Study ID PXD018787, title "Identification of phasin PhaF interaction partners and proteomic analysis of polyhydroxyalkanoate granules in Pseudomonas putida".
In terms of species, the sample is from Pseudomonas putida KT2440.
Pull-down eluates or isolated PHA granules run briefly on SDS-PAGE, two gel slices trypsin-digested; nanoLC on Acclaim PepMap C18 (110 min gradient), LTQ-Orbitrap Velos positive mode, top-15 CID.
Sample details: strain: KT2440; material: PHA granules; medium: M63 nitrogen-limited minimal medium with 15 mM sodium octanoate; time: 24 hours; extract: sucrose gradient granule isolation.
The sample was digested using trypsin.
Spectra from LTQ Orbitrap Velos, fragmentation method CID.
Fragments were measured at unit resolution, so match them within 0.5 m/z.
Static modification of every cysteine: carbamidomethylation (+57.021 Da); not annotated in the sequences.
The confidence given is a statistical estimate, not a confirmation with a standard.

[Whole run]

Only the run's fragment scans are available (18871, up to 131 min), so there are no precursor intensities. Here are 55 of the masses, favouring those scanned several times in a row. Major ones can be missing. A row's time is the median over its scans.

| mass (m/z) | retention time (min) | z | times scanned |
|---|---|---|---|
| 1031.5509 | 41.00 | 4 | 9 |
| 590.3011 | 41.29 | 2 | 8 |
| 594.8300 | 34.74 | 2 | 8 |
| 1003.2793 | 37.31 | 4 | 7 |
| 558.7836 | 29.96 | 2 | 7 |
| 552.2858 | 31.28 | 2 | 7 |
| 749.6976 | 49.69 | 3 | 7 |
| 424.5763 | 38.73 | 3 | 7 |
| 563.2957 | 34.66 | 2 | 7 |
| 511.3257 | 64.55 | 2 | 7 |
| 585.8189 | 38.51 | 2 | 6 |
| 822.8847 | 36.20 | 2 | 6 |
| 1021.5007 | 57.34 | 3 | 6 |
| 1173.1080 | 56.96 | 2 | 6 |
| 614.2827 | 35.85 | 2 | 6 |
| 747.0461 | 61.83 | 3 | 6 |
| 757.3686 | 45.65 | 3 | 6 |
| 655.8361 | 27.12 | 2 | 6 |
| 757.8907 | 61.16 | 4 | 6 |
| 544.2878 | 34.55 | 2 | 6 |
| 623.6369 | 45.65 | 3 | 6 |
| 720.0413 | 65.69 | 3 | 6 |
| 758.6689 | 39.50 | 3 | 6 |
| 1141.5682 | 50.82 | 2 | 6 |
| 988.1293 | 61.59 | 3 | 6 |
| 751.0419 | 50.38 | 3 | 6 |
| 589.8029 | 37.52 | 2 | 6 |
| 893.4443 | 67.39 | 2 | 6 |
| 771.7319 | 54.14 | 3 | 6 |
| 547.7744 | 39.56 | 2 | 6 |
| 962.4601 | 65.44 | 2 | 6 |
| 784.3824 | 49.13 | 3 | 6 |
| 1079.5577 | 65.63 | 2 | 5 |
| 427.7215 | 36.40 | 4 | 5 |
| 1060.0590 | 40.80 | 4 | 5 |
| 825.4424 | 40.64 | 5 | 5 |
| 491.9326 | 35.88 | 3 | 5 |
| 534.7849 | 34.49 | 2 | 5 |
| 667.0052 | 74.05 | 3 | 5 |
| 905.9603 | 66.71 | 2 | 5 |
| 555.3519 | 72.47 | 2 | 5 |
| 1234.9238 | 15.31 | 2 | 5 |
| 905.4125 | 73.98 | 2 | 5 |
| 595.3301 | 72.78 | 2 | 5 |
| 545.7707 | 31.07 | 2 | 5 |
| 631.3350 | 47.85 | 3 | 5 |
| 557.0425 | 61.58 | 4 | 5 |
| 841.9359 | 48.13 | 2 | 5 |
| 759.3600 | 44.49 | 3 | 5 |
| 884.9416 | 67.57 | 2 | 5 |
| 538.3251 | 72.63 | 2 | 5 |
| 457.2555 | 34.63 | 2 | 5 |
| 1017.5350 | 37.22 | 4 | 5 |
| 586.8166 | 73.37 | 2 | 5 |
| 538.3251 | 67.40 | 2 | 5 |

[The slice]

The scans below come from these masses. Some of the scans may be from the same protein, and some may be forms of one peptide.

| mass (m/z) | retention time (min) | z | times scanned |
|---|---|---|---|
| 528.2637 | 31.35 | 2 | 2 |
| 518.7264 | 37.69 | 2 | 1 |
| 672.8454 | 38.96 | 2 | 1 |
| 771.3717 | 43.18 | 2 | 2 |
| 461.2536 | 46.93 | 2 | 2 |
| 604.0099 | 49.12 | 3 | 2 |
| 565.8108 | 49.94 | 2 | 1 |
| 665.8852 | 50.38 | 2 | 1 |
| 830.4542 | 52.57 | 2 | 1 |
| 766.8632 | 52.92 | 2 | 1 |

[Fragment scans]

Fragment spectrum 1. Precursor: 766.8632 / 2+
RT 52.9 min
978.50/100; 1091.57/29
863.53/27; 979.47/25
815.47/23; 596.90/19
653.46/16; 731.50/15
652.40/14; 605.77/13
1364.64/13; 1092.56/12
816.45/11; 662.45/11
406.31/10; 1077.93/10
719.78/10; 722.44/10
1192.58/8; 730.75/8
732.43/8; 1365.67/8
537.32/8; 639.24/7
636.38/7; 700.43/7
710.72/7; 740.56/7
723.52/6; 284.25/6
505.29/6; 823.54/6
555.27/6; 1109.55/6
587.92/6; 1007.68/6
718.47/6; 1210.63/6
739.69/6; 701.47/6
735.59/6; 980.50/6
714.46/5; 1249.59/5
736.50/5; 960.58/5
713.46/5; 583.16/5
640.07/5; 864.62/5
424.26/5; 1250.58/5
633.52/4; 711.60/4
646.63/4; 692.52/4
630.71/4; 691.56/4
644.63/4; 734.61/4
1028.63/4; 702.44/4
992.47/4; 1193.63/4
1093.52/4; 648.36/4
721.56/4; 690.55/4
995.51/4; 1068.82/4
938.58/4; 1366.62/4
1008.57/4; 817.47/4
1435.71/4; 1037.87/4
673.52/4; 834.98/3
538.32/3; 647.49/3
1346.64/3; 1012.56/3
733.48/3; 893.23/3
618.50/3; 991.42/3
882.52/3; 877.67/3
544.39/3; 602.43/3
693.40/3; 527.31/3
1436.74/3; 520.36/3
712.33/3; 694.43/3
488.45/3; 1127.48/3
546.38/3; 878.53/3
Rank 1: PADGTLYYFVGSDK (99%)
From: 3-hydroxyacyl-[acyl-carrier-protein] dehydratase FabZ (fabZ, Q88MG9)
What each peak is:
mz,ion
284.25,b3
406.31,y4
424.26,b5-H2O
505.29,y5
527.31,a6
537.32,b6-H2O
538.32,b6-H2O M+1
555.27,b6
596.90,y10²⁺
652.40,y6
700.43,b7-H2O
815.47,y7
816.45,y7 M+1
863.53,b8-H2O
864.62,b8-H2O M+1
960.58,y8-H2O
978.50,y8
979.47,y8 M+1
1028.63,b9
1091.57,y9
1092.56,y9 M+1
1109.55,b10-H2O
1192.58,y10
1193.63,y10 M+1
1249.59,y11
1250.58,y11 M+1
1346.64,y12-H2O
1364.64,y12
1365.67,y12 M+1
1435.71,y13
1436.74,y13 M+1

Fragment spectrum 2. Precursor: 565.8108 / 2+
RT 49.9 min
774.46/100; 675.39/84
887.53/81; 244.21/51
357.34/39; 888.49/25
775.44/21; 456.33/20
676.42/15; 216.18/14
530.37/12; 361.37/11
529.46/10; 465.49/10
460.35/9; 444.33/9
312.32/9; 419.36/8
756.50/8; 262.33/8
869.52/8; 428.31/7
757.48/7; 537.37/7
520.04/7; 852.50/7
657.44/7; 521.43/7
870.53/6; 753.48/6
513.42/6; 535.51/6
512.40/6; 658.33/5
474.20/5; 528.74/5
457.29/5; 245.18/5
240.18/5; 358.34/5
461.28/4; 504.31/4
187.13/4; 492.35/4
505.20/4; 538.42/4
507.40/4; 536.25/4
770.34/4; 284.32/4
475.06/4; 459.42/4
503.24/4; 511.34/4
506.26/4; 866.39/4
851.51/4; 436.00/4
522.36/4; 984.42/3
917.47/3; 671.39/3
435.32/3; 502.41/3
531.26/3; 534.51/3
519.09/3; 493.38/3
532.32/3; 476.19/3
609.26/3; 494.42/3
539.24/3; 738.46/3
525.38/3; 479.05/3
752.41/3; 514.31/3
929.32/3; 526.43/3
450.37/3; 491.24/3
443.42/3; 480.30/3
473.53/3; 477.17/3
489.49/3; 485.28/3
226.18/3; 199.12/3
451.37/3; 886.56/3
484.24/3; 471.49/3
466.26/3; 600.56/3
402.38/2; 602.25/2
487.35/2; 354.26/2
Rank 1: GWLVNTVVDK (99%)
From: Long-chain-fatty-acid--CoA ligase (fadD-II, Q88EB6)
What each peak is:
mz,ion
216.18,a2
226.18,b2-H2O
244.21,b2
357.34,b3
358.34,b3 M+1
361.37,y3
428.31,a4
444.33,y8²⁺
456.33,b4
457.29,b4 M+1
460.35,y4
657.44,y6-H2O
671.39,b6
675.39,y6
676.42,y6 M+1
753.48,b7-NH3
756.50,y7-H2O
774.46,y7
775.44,y7 M+1
851.51,b8-H2O
852.50,b8-NH3
887.53,y8
888.49,y8 M+1

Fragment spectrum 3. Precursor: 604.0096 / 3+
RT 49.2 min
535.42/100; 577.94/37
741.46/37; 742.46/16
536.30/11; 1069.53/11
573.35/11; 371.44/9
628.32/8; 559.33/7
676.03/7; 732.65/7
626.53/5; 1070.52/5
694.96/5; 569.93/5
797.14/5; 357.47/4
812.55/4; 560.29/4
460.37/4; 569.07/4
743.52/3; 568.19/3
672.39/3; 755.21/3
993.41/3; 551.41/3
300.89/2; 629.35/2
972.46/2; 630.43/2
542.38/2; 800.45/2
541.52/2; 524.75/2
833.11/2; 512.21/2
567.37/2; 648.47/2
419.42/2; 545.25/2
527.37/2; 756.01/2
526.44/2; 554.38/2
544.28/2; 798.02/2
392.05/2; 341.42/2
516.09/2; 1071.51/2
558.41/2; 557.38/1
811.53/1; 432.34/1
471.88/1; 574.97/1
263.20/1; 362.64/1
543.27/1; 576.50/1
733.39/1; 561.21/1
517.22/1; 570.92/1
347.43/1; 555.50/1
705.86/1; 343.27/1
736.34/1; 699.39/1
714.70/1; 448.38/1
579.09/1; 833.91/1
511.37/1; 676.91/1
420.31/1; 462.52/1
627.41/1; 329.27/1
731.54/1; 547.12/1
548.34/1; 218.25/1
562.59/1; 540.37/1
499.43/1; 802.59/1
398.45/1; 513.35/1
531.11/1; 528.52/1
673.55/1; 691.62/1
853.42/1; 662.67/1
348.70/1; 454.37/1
Rank 1: FRQPVLPGDQLVLEAK (99%)
From: 3-hydroxyacyl-[acyl-carrier-protein] dehydratase FabZ (fabZ, Q88MG9)
What each peak is:
mz,ion
371.44,b6²⁺
460.37,y4
512.21,b4-NH3
535.42,y10²⁺
542.38,y5-NH3
559.33,y5
569.93,b10²⁺
626.53,b11²⁺
628.32,b5
629.35,b5 M+1
672.39,y6
673.55,y6 M+1
676.03,b12²⁺
732.65,b13²⁺
741.46,b6
742.46,b6 M+1
797.14,b14²⁺
800.45,y7
972.46,y9
1069.53,y10
1070.52,y10 M+1

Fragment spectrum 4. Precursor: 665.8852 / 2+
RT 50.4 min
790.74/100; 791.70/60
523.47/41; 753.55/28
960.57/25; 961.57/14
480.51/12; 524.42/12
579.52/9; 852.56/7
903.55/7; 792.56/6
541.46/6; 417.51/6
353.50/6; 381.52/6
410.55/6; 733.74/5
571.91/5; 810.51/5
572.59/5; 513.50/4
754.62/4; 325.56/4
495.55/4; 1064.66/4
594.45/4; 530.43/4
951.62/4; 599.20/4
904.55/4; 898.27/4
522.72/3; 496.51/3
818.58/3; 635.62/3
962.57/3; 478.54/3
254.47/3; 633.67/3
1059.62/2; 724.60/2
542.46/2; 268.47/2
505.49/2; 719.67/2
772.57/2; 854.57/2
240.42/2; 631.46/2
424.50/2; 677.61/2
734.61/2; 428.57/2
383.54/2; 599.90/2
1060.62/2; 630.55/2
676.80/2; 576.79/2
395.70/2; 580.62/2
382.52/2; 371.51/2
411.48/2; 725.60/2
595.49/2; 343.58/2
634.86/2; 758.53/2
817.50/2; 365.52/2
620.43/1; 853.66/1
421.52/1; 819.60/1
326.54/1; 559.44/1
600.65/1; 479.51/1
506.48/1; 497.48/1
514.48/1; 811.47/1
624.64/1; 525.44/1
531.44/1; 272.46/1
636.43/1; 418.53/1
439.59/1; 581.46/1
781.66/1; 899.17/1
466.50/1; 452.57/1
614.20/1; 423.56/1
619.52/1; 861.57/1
Rank 1: LGTVGIPVAGTAFK (99%)
From: Long-chain-fatty-acid--CoA ligase (fadD-II, Q88EB6)
What each peak is:
mz,ion
513.50,a6
523.47,y5
524.42,y5 M+1
541.46,b6
542.46,b6 M+1
594.45,y6
595.49,y6 M+1
719.67,b8-H2O
772.57,y8-H2O
790.74,y8
791.70,y8 M+1
903.55,y9
904.55,y9 M+1
960.57,y10
961.57,y10 M+1
1059.62,y11
1060.62,y11 M+1

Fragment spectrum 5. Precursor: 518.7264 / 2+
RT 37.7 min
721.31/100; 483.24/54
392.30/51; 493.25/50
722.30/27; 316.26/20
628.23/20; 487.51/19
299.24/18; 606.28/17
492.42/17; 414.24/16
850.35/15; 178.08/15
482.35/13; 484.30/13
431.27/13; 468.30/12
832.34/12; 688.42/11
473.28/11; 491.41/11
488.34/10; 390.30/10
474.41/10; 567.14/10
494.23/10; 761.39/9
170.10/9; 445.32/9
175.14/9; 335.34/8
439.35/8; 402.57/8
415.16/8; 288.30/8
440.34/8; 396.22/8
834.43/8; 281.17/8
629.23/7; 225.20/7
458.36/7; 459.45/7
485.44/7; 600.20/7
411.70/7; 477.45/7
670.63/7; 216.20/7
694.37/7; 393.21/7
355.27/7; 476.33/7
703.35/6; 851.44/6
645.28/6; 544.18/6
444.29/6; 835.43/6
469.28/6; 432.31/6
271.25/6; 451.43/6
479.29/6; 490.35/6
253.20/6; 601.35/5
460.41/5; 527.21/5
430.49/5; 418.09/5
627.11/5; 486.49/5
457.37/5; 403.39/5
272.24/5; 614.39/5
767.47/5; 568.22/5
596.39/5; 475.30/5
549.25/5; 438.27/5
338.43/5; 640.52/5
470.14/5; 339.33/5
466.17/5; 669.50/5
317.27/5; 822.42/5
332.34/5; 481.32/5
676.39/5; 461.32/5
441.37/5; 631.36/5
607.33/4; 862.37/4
Rank 1: WEDLTGCR (99%)
From: Long-chain-fatty-acid--CoA ligase (fadD-II, Q88EB6)
What each peak is:
mz,ion
175.14,y1
288.30,a2
316.26,b2
392.30,y3
393.21,y3 M+1
431.27,b3
493.25,y4
494.23,y4 M+1
544.18,b4
606.28,y5
607.33,y5 M+1
645.28,b5
703.35,y6-H2O
721.31,y6
722.30,y6 M+1
832.34,y7-H2O
850.35,y7
851.44,y7 M+1
862.37,b7

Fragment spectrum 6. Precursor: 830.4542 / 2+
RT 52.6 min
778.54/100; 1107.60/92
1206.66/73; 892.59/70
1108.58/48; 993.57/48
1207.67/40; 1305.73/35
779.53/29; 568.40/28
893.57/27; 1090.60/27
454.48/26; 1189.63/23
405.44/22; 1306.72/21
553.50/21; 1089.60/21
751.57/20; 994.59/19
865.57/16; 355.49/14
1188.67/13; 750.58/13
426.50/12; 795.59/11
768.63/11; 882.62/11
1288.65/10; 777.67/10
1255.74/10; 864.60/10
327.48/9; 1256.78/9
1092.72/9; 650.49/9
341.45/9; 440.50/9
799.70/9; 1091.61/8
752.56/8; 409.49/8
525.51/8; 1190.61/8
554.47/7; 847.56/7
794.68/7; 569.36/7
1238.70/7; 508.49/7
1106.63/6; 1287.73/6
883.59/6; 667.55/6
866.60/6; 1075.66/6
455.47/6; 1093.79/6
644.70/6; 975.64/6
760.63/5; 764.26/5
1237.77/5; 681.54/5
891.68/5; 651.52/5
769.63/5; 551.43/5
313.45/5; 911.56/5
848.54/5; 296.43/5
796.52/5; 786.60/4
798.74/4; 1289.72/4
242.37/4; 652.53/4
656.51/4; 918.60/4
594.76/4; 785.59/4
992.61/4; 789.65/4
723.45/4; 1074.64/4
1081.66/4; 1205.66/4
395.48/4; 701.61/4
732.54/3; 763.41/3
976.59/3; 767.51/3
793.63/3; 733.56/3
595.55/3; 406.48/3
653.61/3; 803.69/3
Rank 1: AGLIVVNTNPLYTER (99%)
From: Long-chain-fatty-acid--CoA ligase (fadD-II, Q88EB6)
What each peak is:
mz,ion
242.37,b3
327.48,a4
355.49,b4
405.44,y3
406.48,y3 M+1
426.50,a5
454.48,b5
455.47,b5 M+1
525.51,a6
551.43,y4-NH3
553.50,b6
568.40,y4
569.36,y4 M+1
650.49,b7-NH3
651.52,b7-NH3 M+1
667.55,b7
681.54,y5
750.58,b8-H2O
751.57,b8-NH3
752.56,b8-NH3 M+1
768.63,b8
769.63,b8 M+1
778.54,y6
779.53,y6 M+1
864.60,b9-H2O
865.57,b9-NH3
866.60,b9-NH3 M+1
882.62,b9
883.59,b9 M+1
892.59,y7
893.57,y7 M+1
975.64,y8-H2O
993.57,y8
994.59,y8 M+1
1075.66,b11-NH3
1089.60,y9-H2O
1090.60,y9-NH3
1091.61,y9-NH3 M+1
1092.72,b11
1093.79,b11 M+1
1107.60,y9
1108.58,y9 M+1
1188.67,y10-H2O
1189.63,y10-NH3
1190.61,y10-NH3 M+1
1206.66,y10
1207.67,y10 M+1
1237.77,b12-H2O
1238.70,b12-NH3
1255.74,b12
1256.78,b12 M+1
1287.73,y11-H2O
1305.73,y11
1306.72,y11 M+1

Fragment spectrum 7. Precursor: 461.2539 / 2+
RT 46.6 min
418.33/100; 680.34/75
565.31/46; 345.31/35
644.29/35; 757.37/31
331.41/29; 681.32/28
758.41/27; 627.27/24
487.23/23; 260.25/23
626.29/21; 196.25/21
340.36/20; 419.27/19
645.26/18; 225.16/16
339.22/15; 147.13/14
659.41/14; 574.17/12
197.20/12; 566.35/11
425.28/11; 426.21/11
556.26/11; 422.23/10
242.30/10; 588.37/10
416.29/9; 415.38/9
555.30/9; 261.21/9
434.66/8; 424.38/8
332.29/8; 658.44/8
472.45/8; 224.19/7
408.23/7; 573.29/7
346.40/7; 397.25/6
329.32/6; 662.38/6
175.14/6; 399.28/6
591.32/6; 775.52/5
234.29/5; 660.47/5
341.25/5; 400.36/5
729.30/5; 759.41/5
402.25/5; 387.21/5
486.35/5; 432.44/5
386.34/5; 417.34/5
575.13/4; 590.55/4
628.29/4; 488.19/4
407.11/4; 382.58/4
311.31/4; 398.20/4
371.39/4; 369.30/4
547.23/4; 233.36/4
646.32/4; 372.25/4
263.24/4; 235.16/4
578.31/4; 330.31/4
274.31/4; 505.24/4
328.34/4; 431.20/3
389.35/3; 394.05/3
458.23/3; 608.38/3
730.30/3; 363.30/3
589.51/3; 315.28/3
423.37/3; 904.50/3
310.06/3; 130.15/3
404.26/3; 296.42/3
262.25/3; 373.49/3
Rank 1: QLDFSALK (99%)
From: Long-chain-fatty-acid--CoA ligase (fadD-II, Q88EB6)
What each peak is:
mz,ion
130.15,y1-NH3
147.13,y1
224.19,b2-H2O
225.16,b2-NH3
242.30,b2 or y2-H2O
260.25,y2
331.41,y3
339.22,b3-H2O
418.33,y4
419.27,y4 M+1
486.35,b4-H2O
487.23,b4-NH3
488.19,b4-NH3 M+1
565.31,y5
566.35,y5 M+1
573.29,b5-H2O
591.32,b5
644.29,b6-H2O
645.26,b6-H2O M+1
680.34,y6
681.32,y6 M+1
757.37,b7-H2O

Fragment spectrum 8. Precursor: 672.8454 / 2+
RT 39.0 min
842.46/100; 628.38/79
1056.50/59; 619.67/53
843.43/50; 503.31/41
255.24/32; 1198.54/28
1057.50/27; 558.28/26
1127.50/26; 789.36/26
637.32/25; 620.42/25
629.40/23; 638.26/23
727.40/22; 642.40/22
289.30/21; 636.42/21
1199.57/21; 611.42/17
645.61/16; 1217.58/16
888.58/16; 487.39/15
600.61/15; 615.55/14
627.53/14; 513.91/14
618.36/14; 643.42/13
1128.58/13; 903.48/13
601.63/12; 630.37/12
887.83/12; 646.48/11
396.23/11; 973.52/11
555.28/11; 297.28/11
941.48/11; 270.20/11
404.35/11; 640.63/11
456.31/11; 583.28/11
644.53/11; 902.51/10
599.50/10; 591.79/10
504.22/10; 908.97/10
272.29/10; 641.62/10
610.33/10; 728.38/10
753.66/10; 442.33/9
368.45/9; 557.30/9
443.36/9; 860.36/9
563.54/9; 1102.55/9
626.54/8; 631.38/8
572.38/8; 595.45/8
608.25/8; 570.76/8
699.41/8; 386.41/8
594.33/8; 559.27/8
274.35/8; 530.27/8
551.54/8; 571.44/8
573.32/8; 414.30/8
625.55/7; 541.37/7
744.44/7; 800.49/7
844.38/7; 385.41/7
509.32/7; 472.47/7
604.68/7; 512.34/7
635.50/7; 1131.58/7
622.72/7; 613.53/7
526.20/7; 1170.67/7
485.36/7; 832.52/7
Rank 1: GRVEWVDVDAAK (99%)
From: Small ribosomal subunit protein uS4 (rpsD, Q88QL2)
What each peak is:
mz,ion
289.30,y3
404.35,y4
414.30,a4
442.33,b4
485.36,y5-H2O
503.31,y5
504.22,y5 M+1
610.33,b5-H2O
618.36,y6
628.38,b5
629.40,b5 M+1
727.40,b6
728.38,b6 M+1
842.46,b7
843.43,b7 M+1
903.48,y8
941.48,b8
1056.50,b9
1057.50,b9 M+1
1127.50,b10
1128.58,b10 M+1
1131.58,y10
1170.67,a11
1198.54,b11
1199.57,b11 M+1

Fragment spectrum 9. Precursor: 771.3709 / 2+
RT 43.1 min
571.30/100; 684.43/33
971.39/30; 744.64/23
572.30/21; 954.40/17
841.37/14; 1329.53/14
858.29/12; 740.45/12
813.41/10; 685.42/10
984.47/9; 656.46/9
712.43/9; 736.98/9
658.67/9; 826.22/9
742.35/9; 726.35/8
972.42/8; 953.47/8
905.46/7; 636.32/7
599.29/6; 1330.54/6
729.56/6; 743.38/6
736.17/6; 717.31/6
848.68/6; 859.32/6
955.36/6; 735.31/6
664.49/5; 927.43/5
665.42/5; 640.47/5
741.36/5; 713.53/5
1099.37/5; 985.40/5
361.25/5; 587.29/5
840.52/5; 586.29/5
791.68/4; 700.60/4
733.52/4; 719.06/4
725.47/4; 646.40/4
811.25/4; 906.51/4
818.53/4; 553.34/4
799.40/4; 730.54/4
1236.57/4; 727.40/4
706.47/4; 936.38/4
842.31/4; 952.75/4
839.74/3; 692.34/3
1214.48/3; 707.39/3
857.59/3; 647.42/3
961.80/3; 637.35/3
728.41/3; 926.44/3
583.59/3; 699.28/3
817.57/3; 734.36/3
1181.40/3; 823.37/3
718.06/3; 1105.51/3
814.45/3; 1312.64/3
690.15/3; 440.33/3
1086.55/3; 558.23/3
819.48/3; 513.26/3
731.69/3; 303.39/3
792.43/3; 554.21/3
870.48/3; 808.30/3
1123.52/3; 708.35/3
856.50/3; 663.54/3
Rank 1: VIDDDGNELPLGER (99%)
From: Long-chain-fatty-acid--CoA ligase (fadD-II, Q88EB6)
What each peak is:
mz,ion
361.25,y3
558.23,b5
571.30,y5
572.30,y5 M+1
587.29,a6
656.46,y12-H2O²⁺
684.43,y6
685.42,y6 M+1
813.41,y7
814.45,y7 M+1
841.37,b8-NH3
842.31,b8-NH3 M+1
858.29,b8
859.32,b8 M+1
927.43,y8
953.47,b9-H2O
954.40,b9-NH3
955.36,b9-NH3 M+1
971.39,b9
972.42,b9 M+1
984.47,y9
985.40,y9 M+1
1214.48,y11
1329.53,y12
1330.54,y12 M+1

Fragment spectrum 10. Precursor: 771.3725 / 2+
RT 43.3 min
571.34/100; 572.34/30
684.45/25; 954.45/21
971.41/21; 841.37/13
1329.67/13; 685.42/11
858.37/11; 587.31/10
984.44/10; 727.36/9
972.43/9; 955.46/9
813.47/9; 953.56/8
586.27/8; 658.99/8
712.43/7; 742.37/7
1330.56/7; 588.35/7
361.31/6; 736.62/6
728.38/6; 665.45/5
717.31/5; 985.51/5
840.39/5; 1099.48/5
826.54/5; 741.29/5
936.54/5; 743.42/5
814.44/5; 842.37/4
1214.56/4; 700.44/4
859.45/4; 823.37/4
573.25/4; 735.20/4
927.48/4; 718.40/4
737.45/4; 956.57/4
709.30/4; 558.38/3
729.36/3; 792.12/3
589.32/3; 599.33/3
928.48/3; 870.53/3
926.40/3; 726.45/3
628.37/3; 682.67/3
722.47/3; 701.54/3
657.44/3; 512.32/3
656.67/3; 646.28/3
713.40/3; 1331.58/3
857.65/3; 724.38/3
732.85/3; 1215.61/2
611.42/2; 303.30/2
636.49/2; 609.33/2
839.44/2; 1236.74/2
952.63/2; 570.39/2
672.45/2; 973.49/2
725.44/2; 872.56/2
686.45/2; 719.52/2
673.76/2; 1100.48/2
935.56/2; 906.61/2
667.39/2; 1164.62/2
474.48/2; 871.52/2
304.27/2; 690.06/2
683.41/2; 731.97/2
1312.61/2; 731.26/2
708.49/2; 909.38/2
The same precursor as scan 9 and at about the same time. Recurring here: that scan's y3, y5, y6, y7, y8, y9, y11 and y12.
Rank 1: VIDDDGNELPLGER (99%)
From: Long-chain-fatty-acid--CoA ligase (fadD-II, Q88EB6)
What each peak is:
mz,ion
361.31,y3
558.38,b5
571.34,y5
572.34,y5 M+1
587.31,a6
684.45,y6
685.42,y6 M+1
729.36,b7
813.47,y7
814.44,y7 M+1
840.39,b8-H2O
841.37,b8-NH3
842.37,b8-NH3 M+1
858.37,b8
859.45,b8 M+1
927.48,y8
953.56,b9-H2O
954.45,b9-NH3
955.46,b9-NH3 M+1
971.41,b9
972.43,b9 M+1
984.44,y9
985.51,y9 M+1
1099.48,y10
1100.48,y10 M+1
1214.56,y11
1215.61,y11 M+1
1329.67,y12
1330.56,y12 M+1

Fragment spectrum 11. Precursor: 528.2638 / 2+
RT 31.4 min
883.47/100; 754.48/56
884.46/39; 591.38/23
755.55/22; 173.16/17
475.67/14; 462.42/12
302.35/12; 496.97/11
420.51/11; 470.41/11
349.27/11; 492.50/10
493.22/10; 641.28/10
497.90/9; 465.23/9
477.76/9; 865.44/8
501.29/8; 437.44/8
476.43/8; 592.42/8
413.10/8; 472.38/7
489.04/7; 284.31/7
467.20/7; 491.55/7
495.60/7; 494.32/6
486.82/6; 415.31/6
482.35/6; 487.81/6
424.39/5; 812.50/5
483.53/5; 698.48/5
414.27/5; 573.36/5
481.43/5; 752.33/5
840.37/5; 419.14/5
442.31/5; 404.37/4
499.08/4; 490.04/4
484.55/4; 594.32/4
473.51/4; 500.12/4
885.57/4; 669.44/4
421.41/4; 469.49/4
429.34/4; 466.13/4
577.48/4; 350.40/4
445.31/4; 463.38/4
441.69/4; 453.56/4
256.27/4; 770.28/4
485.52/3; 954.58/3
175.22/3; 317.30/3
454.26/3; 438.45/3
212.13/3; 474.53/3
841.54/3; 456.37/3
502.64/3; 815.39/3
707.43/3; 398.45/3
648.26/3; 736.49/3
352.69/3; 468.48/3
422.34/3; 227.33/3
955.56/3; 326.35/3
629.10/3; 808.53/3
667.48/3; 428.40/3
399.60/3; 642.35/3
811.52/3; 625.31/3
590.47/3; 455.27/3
Rank 1: TAEYELTTK (99%)
From: LPS-assembly lipoprotein LptE (lptE, Q88DN0)
What each peak is:
mz,ion
173.16,b2
302.35,b3
349.27,y3
350.40,y3 M+1
445.31,y4-NH3
462.42,y4
463.38,y4 M+1
465.23,b4
466.13,b4 M+1
477.76,y8²⁺
573.36,y5-H2O
591.38,y5
592.42,y5 M+1
594.32,b5
707.43,b6
736.49,y6-H2O
754.48,y6
755.55,y6 M+1
865.44,y7-H2O
883.47,y7
884.46,y7 M+1
954.58,y8

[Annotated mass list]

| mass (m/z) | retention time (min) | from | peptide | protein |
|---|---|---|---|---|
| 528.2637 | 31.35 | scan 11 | TAEYELTTK | lptE |
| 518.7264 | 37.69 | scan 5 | WEDLTGCR | fadD-II |
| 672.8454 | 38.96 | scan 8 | GRVEWVDVDAAK | rpsD |
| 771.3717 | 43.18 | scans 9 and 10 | VIDDDGNELPLGER | fadD-II |
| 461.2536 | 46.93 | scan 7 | QLDFSALK | fadD-II |
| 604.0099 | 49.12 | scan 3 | FRQPVLPGDQLVLEAK | fabZ |
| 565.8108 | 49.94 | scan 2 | GWLVNTVVDK | fadD-II |
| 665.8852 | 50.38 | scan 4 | LGTVGIPVAGTAFK | fadD-II |
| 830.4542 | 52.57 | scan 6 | AGLIVVNTNPLYTER | fadD-II |
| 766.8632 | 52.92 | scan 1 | PADGTLYYFVGSDK | fabZ |

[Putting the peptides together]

- Scans 1 and 3: 2 peptides of 3-hydroxyacyl-[acyl-carrier-protein] dehydratase FabZ (fabZ, Q88MG9). These scans cover residues 81-94 and 97-112 of its 146 residues.
- Scans 2, 4, 5, 6, 7, 9 and 10: 6 peptides of Long-chain-fatty-acid--CoA ligase (fadD-II, Q88EB6). These scans cover residues 98-112, 162-171, 329-336, 353-360 and 385-412 of its 562 residues.